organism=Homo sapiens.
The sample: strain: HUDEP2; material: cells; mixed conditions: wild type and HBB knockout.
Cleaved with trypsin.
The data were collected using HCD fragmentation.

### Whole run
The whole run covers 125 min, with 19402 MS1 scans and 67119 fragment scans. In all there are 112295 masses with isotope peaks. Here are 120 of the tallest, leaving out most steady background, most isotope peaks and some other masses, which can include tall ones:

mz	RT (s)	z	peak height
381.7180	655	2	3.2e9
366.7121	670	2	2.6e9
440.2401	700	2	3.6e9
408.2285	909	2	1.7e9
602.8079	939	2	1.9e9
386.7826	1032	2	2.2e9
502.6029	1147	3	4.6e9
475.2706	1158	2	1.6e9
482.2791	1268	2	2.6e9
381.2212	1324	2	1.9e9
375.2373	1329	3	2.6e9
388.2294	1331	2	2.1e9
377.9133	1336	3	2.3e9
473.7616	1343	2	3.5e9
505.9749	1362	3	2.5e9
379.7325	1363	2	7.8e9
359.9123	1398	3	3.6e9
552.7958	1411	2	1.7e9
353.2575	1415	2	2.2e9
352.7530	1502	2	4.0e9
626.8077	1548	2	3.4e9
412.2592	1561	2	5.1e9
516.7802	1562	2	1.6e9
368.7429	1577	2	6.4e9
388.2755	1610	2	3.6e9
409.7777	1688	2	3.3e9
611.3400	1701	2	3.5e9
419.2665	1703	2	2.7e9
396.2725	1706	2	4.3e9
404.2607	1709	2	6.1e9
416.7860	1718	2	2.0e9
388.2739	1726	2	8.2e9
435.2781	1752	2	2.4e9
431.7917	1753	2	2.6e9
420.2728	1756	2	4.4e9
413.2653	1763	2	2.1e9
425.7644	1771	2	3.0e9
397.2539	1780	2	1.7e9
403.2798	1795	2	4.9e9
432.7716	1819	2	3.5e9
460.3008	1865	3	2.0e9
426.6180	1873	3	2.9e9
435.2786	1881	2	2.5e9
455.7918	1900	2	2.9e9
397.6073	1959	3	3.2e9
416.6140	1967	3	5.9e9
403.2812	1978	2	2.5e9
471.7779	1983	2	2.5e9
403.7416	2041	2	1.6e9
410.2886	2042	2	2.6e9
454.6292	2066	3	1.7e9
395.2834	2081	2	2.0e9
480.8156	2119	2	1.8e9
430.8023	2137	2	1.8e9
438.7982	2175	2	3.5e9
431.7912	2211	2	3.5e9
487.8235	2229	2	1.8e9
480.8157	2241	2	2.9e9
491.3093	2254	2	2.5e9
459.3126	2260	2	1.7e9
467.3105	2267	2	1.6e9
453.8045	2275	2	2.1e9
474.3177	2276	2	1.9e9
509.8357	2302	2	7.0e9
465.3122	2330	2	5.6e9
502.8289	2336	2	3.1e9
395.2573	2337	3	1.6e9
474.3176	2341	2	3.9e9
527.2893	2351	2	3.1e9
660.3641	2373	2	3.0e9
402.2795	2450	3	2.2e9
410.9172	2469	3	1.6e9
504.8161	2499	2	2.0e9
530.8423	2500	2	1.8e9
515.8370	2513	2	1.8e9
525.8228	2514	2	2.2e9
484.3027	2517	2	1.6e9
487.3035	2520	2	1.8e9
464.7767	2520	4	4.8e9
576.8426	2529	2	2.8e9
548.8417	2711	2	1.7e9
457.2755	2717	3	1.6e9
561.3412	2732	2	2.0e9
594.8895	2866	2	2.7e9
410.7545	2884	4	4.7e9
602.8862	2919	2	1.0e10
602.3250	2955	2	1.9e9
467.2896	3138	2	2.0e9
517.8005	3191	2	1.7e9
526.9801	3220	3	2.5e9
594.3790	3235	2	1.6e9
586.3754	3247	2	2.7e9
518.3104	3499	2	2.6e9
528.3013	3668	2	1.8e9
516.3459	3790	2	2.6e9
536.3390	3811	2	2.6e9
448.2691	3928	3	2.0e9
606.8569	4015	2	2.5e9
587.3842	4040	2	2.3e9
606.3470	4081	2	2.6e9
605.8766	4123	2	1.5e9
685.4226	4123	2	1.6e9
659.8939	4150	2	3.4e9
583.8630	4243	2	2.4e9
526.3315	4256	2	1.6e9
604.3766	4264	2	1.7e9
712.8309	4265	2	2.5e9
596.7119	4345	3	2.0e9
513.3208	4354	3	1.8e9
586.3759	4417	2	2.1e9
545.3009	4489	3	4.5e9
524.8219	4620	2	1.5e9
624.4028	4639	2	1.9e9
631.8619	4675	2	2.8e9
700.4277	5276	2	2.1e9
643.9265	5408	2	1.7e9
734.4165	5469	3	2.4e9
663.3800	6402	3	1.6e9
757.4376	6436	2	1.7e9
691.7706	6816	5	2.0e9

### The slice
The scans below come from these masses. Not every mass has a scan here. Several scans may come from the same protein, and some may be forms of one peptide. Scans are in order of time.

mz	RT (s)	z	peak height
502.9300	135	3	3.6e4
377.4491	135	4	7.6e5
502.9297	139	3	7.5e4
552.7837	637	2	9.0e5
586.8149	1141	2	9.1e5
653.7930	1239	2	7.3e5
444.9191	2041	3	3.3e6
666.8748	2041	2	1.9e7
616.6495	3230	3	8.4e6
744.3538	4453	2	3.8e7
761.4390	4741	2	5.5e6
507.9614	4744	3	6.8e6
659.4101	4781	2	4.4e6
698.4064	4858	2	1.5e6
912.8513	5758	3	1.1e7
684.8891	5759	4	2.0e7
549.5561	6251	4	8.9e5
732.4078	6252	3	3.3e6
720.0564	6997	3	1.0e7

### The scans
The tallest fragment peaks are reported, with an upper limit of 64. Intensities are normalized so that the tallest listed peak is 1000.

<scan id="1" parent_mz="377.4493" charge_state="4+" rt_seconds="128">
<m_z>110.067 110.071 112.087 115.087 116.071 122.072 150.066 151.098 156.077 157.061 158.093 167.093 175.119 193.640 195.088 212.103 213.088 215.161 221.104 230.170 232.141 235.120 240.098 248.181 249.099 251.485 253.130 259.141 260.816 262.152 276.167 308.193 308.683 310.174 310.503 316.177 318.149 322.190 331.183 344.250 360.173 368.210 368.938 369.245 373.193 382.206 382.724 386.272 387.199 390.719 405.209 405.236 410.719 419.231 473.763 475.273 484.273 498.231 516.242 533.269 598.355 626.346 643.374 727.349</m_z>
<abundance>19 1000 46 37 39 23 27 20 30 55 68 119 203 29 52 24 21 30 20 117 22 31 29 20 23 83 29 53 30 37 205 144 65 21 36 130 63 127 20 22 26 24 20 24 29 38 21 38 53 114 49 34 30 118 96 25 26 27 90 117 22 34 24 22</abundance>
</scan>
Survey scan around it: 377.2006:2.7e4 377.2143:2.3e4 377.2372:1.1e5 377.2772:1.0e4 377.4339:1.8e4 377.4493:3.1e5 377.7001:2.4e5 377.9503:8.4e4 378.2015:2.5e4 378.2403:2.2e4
Rank 1: (+229.16)-RQEHGHQETR [secure]
Assigned peaks: 110.071: immonium H, 112.087: immonium R-NH3, 158.093: y1-NH3, 167.093: internal-HG-CO, 175.119: y1, 193.640: b1++, 195.088: internal-HG, 230.170: whole tag, 259.141: y2-NH3, 260.816: b4+++, 276.167: y2, 322.190: b3++, 373.193: parent-NH3++++, 382.206: b4-NH3++, 386.272: b1, 387.199: y3-H2O, 390.719: b4++, 405.209: y3, 410.719: b5-NH3++, 419.231: b5++, 516.242: y4-NH3, 533.269: y4, 626.346: b3-NH3, 643.374: b3, 727.349: y6

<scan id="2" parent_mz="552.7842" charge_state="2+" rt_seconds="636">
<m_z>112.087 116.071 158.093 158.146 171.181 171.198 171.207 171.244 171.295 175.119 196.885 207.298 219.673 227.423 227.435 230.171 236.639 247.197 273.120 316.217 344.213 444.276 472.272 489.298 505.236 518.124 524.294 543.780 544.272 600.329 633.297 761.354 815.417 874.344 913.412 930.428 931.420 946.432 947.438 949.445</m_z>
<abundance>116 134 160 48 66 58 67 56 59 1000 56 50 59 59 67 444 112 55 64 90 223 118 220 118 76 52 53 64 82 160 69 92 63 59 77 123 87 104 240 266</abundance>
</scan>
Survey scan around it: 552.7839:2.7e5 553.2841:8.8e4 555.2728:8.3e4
Rank 1: (+229.16)-NQQTNDR [probable]
Assigned peaks: 112.087: immonium R-NH3, 158.093: y1-NH3, 175.119: y1, 230.171: whole tag, 273.120: y2-NH3, 316.217: a1, 344.213: b1, 444.276: a2, 472.272: b2, 505.236: y4, 543.780: parent-H2O++, 544.272: parent-NH3++, 600.329: b3, 633.297: y5, 761.354: y6, 815.417: b5

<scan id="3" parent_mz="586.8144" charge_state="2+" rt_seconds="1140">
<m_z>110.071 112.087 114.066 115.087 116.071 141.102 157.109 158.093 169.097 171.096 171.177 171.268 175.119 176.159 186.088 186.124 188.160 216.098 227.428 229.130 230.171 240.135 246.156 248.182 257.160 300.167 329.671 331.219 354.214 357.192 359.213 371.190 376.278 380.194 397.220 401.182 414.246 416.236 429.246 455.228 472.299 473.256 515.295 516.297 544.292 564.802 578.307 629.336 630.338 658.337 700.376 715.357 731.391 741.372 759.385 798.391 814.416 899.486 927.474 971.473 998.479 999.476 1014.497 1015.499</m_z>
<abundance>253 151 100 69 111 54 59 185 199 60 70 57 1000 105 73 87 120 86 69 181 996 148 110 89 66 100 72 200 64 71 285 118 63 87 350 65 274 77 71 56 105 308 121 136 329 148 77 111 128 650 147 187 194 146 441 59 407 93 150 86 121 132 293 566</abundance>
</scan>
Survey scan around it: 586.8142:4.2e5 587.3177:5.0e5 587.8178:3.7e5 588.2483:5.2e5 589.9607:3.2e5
Rank 1: (+229.16)-ENANTPAAR [secure]
Assigned peaks: 112.087: immonium R-NH3, 141.102: internal-PA-CO, 157.109: y1-H2O, 158.093: y1-NH3, 169.097: internal-PA, 175.119: y1, 186.088: internal-NA, 216.098: internal-NT, 229.130: y2-NH3, 230.171: whole tag, 240.135: internal-PAA, 246.156: y2, 300.167: y3-NH3, 331.219: a1, 359.213: b1, 397.220: y4-NH3, 414.246: y4, 473.256: b2, 515.295: y5, 516.297: a3, 544.292: b3, 578.307: parent-NH3++, 629.336: y6, 630.338: a4, 658.337: b4, 700.376: y7, 731.391: a5, 741.372: b5-H2O, 759.385: b5, 814.416: y8, 927.474: b7

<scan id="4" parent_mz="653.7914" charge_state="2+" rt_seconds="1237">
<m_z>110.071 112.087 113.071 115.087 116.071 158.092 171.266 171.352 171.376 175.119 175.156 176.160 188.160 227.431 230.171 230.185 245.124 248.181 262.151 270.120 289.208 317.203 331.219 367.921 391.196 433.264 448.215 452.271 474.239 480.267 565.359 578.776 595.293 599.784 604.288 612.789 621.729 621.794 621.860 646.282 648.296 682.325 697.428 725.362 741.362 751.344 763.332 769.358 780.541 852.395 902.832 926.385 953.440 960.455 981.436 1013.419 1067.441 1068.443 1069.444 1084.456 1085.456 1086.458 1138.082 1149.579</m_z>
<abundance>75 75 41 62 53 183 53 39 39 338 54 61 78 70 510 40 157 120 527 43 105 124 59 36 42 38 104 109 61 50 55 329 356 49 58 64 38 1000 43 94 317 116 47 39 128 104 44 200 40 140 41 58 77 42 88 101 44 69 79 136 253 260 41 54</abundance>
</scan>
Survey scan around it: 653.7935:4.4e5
Rank 1: (+229.16)-SYDSSM(+15.99)ESR [secure]
Assigned peaks: 112.087: immonium R-NH3, 158.092: y1-NH3, 175.119: y1, 230.171: whole tag, 245.124: y2-NH3, 262.151: y2, 289.208: a1, 317.203: b1, 391.196: y3, 452.271: a2, 480.267: b2, 595.293: b3, 621.794: parent-CH4SO++, 648.296: y6-CH4SO, 682.325: b4, 741.362: a5, 751.344: b5-H2O, 769.358: b5, 852.395: b6-CH4SO, 926.385: y8-CH4SO, 981.436: b7-CH4SO

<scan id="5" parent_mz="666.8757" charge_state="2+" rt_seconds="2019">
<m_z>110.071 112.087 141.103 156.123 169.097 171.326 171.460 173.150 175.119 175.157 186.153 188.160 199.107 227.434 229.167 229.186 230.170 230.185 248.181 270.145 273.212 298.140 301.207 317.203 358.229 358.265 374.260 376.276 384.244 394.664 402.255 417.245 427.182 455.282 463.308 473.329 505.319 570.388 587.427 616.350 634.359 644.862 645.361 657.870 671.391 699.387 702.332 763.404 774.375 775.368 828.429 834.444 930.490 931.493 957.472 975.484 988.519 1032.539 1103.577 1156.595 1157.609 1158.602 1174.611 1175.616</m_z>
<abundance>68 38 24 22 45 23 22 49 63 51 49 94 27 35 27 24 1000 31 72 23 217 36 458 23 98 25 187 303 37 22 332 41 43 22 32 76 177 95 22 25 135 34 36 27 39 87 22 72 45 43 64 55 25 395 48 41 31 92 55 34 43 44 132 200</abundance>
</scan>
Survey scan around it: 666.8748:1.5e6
Rank 1: (+229.16)-ATPAEEEK(+229.16) [secure]
Assigned peaks: 141.103: internal-PA-CO, 169.097: internal-PA, 199.107: internal-TP, 230.170: whole tag, 270.145: internal-TPA, 273.212: a1, 298.140: internal-PAE, 301.207: b1, 358.265: y1-H2O, 374.260: a2, 376.276: y1, 384.244: b2-H2O, 402.255: b2, 427.182: internal-PAEE, 505.319: y2, 616.350: y3-H2O, 634.359: y3, 657.870: parent-H2O++, 671.391: a5, 699.387: b5, 763.404: y4, 828.429: b6, 834.444: y5, 931.493: y6, 957.472: b7, 1032.539: y7

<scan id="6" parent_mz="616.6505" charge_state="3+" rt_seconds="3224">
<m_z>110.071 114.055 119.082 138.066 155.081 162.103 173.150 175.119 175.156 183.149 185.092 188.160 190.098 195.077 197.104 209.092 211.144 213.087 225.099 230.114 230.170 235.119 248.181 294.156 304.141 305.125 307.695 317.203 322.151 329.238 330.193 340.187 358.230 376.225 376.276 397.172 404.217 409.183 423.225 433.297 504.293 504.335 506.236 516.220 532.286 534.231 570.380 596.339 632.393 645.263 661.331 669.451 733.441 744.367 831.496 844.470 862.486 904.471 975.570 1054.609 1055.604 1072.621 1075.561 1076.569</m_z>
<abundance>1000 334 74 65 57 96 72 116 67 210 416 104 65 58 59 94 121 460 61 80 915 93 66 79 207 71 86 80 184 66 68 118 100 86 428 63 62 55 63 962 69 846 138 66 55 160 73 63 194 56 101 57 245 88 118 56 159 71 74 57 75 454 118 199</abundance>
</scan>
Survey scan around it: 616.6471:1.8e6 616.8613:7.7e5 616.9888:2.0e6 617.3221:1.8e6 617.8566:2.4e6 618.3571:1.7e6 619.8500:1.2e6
Rank 1: (+42.01)-AEPDPSHPLETQAGK(+229.16) [secure]
Assigned peaks: 110.071: immonium H, 114.055: b1, 183.149: internal-PL-CO, 185.092: internal-PS, 197.104: internal-SH-CO, 211.144: internal-PL, 213.087: internal-PD, 225.099: internal-SH, 230.114: internal-TQ, 230.170: whole tag, 235.119: internal-HP, 304.141: internal-PSH-H2O, 322.151: internal-PSH, 340.187: internal-PLE, 376.276: y1, 397.172: internal-PDPS, 433.297: y2, 504.335: y3, 532.286: internal-PSHPL, 534.231: internal-PDPSH, 596.339: y9-H2O++, 632.393: y4, 661.331: internal-PSHPLE, 733.441: y5, 844.470: y6-H2O, 862.486: y6, 975.570: y7, 1054.609: y8-H2O, 1055.604: y8-NH3, 1072.621: y8

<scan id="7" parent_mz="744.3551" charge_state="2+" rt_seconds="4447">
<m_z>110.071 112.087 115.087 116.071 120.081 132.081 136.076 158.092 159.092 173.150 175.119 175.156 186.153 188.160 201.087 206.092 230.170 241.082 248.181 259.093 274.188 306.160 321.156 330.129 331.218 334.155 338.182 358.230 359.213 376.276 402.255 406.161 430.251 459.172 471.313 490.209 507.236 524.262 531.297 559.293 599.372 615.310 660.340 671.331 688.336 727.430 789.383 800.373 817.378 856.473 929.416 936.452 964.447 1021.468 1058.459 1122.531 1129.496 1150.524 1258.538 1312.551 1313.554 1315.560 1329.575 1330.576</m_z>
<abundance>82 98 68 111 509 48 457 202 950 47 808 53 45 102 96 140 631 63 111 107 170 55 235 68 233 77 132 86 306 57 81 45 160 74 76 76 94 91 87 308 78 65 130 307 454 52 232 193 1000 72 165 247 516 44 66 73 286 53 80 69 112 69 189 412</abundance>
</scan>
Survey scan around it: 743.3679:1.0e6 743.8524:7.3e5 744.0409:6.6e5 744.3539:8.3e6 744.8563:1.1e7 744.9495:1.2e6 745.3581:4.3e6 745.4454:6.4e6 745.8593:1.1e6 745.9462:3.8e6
Rank 1: (+229.16)-EAEEEFWYR [secure]
Assigned peaks: 112.087: immonium R-NH3, 120.081: immonium F, 136.076: immonium Y, 158.092: y1-NH3, 159.092: immonium W, 175.119: y1, 201.087: internal-AE, 230.170: whole tag, 241.082: internal-EE-H2O, 259.093: internal-EE, 306.160: internal-FW-CO, 321.156: y2-NH3, 330.129: internal-AEE, 331.218: a1, 334.155: internal-FW, 338.182: y2, 359.213: b1, 402.255: a2, 406.161: internal-EEF, 430.251: b2, 459.172: internal-AEEE, 507.236: y3-NH3, 524.262: y3, 531.297: a3, 559.293: b3, 660.340: a4, 671.331: y4, 688.336: b4, 789.383: a5, 800.373: y5, 817.378: b5, 929.416: y6, 936.452: a6, 964.447: b6, 1058.459: y7, 1122.531: a7, 1129.496: y8, 1150.524: b7

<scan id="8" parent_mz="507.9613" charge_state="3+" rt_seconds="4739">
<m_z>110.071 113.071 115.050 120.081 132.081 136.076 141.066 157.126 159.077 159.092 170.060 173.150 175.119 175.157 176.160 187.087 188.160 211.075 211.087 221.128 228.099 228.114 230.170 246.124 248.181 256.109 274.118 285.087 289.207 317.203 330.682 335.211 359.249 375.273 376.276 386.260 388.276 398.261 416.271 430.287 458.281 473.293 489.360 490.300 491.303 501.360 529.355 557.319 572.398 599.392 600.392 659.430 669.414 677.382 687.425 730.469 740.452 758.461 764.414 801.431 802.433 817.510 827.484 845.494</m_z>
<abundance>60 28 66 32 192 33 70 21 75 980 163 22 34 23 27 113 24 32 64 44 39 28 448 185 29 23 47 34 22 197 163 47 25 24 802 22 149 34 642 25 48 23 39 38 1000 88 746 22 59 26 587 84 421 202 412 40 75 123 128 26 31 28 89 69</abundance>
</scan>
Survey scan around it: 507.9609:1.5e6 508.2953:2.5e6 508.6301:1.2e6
Rank 1: (+229.16)-SVLASASWDK(+229.16) [secure]
Assigned peaks: 141.066: internal-AS-H2O, 159.077: internal-AS, 159.092: immonium W, 230.170: whole tag, 246.124: internal-SW-CO, 256.109: internal-SW-H2O, 274.118: internal-SW, 289.207: a1, 317.203: b1, 330.682: y3-NH3++, 359.249: y1-NH3, 376.276: y1, 388.276: a2, 398.261: b2-H2O, 416.271: b2, 473.293: y2-H2O, 491.303: y2, 501.360: a3, 529.355: b3, 572.398: a4, 600.392: b4, 659.430: a5, 669.414: b5-H2O, 677.382: y3, 687.425: b5, 730.469: a6, 740.452: b6-H2O, 758.461: b6, 764.414: y4, 827.484: b7-H2O, 845.494: b7

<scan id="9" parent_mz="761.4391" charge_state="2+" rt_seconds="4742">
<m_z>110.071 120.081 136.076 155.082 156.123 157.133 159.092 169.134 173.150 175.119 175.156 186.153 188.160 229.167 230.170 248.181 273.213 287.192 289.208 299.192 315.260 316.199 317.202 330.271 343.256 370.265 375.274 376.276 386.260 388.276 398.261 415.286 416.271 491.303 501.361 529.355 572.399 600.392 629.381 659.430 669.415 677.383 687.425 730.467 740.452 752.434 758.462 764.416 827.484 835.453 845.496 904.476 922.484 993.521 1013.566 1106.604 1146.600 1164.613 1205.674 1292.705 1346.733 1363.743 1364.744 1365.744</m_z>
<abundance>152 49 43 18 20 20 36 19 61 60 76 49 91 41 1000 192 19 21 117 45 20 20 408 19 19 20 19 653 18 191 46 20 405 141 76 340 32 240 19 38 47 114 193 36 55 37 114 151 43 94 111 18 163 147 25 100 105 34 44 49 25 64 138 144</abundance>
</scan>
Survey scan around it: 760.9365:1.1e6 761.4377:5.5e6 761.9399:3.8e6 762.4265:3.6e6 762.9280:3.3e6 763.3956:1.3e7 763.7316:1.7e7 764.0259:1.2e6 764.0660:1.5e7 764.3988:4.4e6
The same neutral mass as scan 8, at another charge and at about the same time. Recurring here: scan 8's b4, b5, b6, b7, y1, y2, y3 and y4.
Rank 1: (+229.16)-SVLASASWDK(+229.16) [secure]
Assigned peaks: 159.092: immonium W, 230.170: whole tag, 289.208: a1, 317.202: b1, 376.276: y1, 388.276: a2, 398.261: b2-H2O, 416.271: b2, 491.303: y2, 501.361: a3, 529.355: b3, 572.399: a4, 600.392: b4, 659.430: a5, 669.415: b5-H2O, 677.383: y3, 687.425: b5, 730.467: a6, 740.452: b6-H2O, 752.434: parent-H2O++, 758.462: b6, 764.416: y4, 827.484: b7-H2O, 835.453: y5, 845.496: b7, 904.476: y6-H2O, 922.484: y6, 993.521: y7, 1013.566: b8-H2O, 1106.604: y8, 1146.600: b9, 1205.674: y9

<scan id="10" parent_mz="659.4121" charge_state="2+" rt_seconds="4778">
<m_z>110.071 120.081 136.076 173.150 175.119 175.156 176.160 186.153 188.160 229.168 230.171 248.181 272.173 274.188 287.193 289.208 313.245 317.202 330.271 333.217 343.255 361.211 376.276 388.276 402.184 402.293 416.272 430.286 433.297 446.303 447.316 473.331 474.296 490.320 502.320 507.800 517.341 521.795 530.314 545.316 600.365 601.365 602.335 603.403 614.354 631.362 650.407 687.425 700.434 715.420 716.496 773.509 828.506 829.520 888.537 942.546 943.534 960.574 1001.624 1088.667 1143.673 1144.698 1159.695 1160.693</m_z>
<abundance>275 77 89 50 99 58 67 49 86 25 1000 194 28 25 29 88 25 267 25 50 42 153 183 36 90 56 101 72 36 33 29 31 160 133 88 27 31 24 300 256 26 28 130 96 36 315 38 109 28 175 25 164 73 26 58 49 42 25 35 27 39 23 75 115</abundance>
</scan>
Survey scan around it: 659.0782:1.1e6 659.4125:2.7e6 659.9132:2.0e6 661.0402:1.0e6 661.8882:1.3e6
Rank 1: (+229.16)-SIN(+0.98)GLINK(+229.16) [secure]
Assigned peaks: 230.171: whole tag, 289.208: a1, 317.202: b1, 376.276: y1, 402.293: a2, 430.286: b2, 490.320: y2, 545.316: b3, 602.335: b4, 603.403: y3, 650.407: parent-H2O++, 687.425: a5, 715.420: b5, 716.496: y4, 773.509: y5, 828.506: b6, 888.537: y6, 942.546: b7, 1001.624: y7

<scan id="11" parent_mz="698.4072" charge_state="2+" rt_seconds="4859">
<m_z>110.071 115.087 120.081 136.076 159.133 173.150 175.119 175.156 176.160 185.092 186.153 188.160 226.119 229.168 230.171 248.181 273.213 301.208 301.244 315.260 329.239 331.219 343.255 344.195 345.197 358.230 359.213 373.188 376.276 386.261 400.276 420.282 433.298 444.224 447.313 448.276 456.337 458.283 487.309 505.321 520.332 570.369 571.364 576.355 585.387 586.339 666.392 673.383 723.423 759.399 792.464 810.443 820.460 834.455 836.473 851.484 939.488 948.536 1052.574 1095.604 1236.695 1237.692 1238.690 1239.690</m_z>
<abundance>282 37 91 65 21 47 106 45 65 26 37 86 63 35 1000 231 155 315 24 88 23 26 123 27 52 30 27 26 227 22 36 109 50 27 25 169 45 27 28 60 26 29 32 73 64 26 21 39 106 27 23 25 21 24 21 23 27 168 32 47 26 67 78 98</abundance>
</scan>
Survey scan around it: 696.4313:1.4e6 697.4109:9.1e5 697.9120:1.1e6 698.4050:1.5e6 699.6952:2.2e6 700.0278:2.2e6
Rank 1: (+229.16)-AFPQFAEK(+229.16) [secure]
Assigned peaks: 120.081: immonium F, 230.171: whole tag, 273.213: a1, 301.208: b1, 373.188: internal-FPQ, 376.276: y1, 420.282: a2, 444.224: internal-PQFA, 448.276: b2, 487.309: y2-H2O, 505.321: y2, 576.355: y3, 673.383: b4, 723.423: y4, 792.464: a5, 820.460: b5, 834.455: y5-NH3, 851.484: y5, 948.536: y6, 1095.604: y7

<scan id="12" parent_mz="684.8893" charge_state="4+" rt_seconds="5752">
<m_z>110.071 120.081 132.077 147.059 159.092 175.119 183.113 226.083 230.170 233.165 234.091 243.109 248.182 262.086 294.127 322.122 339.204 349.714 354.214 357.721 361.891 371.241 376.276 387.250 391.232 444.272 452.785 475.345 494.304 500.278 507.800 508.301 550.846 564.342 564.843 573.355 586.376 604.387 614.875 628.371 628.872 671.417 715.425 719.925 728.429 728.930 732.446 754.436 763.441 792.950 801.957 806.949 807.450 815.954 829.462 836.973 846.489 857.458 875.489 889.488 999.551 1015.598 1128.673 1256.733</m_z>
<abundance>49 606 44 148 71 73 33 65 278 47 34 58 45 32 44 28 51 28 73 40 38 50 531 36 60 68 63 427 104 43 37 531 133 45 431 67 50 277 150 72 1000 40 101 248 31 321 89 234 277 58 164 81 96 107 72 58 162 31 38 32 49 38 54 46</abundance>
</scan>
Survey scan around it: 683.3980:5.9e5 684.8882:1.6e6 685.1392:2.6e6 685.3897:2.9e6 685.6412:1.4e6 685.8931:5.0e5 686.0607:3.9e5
Rank 1: [+229.1629]-GK[+229.1629]ENQLQLSC[+71.0371]FINQEVK[+229.1629] [probable]
Assigned peaks: 120.081: immonium F, 230.170: whole tag, 234.091: internal-SC[+71.0371]-CO, 243.109: internal-NQ, 262.086: internal-SC[+71.0371], 294.127: internal-C[+71.0371]F-CO, 322.122: internal-C[+71.0371]F, 357.721: y4-H2O++, 376.276: y1, 387.250: b3++, 444.272: b4++, 475.345: y2, 508.301: b5++, 564.843: b6++, 586.376: y3-H2O, 604.387: y3, 628.872: b7++, 715.425: y4-NH3, 719.925: b9-H2O++, 728.930: b9++, 732.446: y4, 806.949: b10-H2O++, 807.450: b10-H2O++ isotope, 815.954: b10++, 829.462: y5-NH3, 846.489: y5, 889.488: b11++, 1015.598: b5, 1128.673: b6, 1256.733: b7

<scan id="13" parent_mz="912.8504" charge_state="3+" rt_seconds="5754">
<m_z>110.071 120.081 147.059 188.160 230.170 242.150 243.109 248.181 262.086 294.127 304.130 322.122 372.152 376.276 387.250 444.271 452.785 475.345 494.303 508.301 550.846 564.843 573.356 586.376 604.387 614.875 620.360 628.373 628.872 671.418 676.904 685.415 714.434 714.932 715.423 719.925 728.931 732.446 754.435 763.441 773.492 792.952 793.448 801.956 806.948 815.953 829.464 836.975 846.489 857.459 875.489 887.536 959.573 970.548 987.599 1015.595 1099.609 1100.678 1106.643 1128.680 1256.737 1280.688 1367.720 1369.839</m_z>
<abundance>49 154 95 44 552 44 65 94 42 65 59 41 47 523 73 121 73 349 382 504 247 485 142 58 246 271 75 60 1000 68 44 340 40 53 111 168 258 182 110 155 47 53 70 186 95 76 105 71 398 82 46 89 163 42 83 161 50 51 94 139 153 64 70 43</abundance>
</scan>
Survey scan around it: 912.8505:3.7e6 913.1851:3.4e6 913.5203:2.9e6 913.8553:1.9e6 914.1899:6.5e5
The same neutral mass as scan 12, at another charge and at about the same time. Shared peaks include scan 12's b7++, b9++, b10++, y1, y2, y3, y4 and y5.
Rank 1: [+229.1629]-GK[+229.1629]ENQLQLSC[+71.0371]FINQEVK[+229.1629] [probable]
Assigned peaks: 120.081: immonium F, 230.170: whole tag, 242.150: internal-QL, 243.109: internal-NQ, 262.086: internal-SC[+71.0371], 294.127: internal-C[+71.0371]F-CO, 322.122: internal-C[+71.0371]F, 372.152: internal-ENQ, 376.276: y1, 387.250: b3++, 444.271: b4++, 475.345: y2, 508.301: b5++, 564.843: b6++, 586.376: y3-H2O, 604.387: y3, 620.360: b7-NH3++, 628.872: b7++, 676.904: b8-NH3++, 685.415: b8++, 714.434: y4-H2O, 715.423: y4-NH3, 719.925: b9-H2O++, 728.931: b9++, 732.446: y4, 773.492: b3, 806.948: b10-H2O++, 815.953: b10++, 829.464: y5-NH3, 846.489: y5, 887.536: b4, 959.573: y6, 987.599: a5, 1015.595: b5, 1100.678: a6, 1106.643: y7, 1128.680: b6, 1256.737: b7, 1280.688: y8, 1367.720: y9

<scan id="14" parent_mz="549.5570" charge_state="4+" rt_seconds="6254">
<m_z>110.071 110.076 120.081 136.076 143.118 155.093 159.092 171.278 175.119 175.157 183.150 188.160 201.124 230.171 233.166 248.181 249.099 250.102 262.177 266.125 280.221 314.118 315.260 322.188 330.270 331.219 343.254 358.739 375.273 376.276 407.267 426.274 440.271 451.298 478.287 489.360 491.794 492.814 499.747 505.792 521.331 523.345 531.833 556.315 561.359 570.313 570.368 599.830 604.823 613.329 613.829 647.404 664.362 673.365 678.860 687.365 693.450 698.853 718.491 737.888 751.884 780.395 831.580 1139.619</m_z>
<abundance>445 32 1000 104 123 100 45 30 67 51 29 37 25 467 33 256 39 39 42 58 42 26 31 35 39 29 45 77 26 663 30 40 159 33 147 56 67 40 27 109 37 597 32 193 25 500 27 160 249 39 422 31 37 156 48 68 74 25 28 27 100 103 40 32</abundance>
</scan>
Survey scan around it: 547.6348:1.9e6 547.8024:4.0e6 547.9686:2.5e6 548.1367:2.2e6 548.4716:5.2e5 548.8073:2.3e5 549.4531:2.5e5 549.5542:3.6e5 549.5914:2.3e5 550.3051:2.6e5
Rank 1: (+229.16)-K(+229.16)EYMESFEGIFK(+229.16) [secure]
Assigned peaks: 120.081: immonium F, 136.076: immonium Y, 230.171: whole tag, 262.177: y2++, 358.739: b2++, 376.276: y1, 440.271: b3++, 505.792: b4++, 523.345: y2, 570.313: b5++, 604.823: b6-H2O++, 613.829: b6++, 687.365: b7++, 693.450: y4, 751.884: b8++, 780.395: b9++, 1139.619: b5

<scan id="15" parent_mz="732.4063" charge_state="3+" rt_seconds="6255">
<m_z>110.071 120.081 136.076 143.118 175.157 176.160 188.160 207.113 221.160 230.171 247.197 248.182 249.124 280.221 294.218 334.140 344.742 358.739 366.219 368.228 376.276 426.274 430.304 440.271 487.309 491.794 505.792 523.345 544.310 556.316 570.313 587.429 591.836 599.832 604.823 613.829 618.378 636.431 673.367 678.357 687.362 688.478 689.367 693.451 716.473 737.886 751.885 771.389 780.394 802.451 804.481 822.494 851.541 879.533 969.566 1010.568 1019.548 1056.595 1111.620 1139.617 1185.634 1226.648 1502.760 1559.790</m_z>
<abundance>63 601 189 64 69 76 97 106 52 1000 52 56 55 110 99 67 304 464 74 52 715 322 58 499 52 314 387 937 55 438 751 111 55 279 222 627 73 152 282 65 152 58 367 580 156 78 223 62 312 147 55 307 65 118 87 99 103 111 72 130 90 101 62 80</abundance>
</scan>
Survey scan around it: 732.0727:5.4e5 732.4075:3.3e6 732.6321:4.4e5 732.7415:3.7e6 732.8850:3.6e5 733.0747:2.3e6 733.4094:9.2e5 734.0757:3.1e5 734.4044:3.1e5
Same neutral mass as scan 14, at another charge and at about the same time. Shared peaks include that scan's b5++, b6++, b7++, b8++, b9++, y1, y2 and y4.
Rank 1: (+229.16)-K(+229.16)EYMESFEGIFK(+229.16) [secure]
Assigned peaks: 120.081: immonium F, 136.076: immonium Y, 230.171: whole tag, 294.218: b1++, 334.140: internal-FEG, 358.739: b2++, 376.276: y1, 440.271: b3++, 505.792: b4++, 523.345: y2, 570.313: b5++, 587.429: b1, 604.823: b6-H2O++, 613.829: b6++, 636.431: y3, 678.357: b7-H2O++, 687.362: b7++, 688.478: a2, 693.451: y4, 716.473: b2, 751.885: b8++, 771.389: b9-H2O++, 780.394: b9++, 804.481: y5-H2O, 822.494: y5, 851.541: a3, 879.533: b3, 969.566: y6, 1010.568: b4, 1056.595: y7, 1111.620: a5, 1139.617: b5, 1185.634: y8, 1226.648: b6, 1502.760: b8, 1559.790: b9

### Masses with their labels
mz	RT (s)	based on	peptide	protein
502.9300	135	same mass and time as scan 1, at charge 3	(+229.16)-RQEHGHQETR	CWC22
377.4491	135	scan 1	(+229.16)-RQEHGHQETR	CWC22
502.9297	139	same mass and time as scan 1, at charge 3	(+229.16)-RQEHGHQETR	CWC22
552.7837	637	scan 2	(+229.16)-NQQTNDR	CWC22
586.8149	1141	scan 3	(+229.16)-ENANTPAAR	KPNA2
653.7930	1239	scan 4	(+229.16)-SYDSSM(+15.99)ESR	CWC22
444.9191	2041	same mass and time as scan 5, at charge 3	(+229.16)-ATPAEEEK(+229.16)	PWP2
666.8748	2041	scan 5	(+229.16)-ATPAEEEK(+229.16)	PWP2
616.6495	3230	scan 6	(+42.01)-AEPDPSHPLETQAGK(+229.16)	SIRT2
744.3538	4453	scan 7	(+229.16)-EAEEEFWYR	NDUFB9
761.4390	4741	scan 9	(+229.16)-SVLASASWDK(+229.16)	PWP2
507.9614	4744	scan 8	(+229.16)-SVLASASWDK(+229.16)	PWP2
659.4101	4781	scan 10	(+229.16)-SIN(+0.98)GLINK(+229.16)	CWC22
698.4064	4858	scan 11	(+229.16)-AFPQFAEK(+229.16)	USP14
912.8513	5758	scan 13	[+229.1629]-GK[+229.1629]ENQLQLSC[+71.0371]FINQEVK[+229.1629]	USP14
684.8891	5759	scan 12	[+229.1629]-GK[+229.1629]ENQLQLSC[+71.0371]FINQEVK[+229.1629]	USP14
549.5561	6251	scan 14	(+229.16)-K(+229.16)EYMESFEGIFK(+229.16)	CWC22
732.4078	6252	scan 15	(+229.16)-K(+229.16)EYMESFEGIFK(+229.16)	CWC22
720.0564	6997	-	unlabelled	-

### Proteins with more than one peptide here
- Scans 1, 2, 4, 10, 14 and 15: 5 peptides of Pre-mRNA-splicing factor CWC22 homolog (CWC22, Q9HCG8). These scans cover residues 61-69, 165-172, 519-530, 736-742 and 748-757 of its 908 residues.
- Scans 5, 8 and 9: 2 peptides of Periodic tryptophan protein 2 homolog (PWP2, Q15269). These scans cover residues 261-268 and 514-523 of its 919 residues.
- Scans 11, 12 and 13: 2 peptides of Ubiquitin carboxyl-terminal hydrolase 14 (USP14, P54578). These scans cover residues 182-189 and 268-284 of its 494 residues.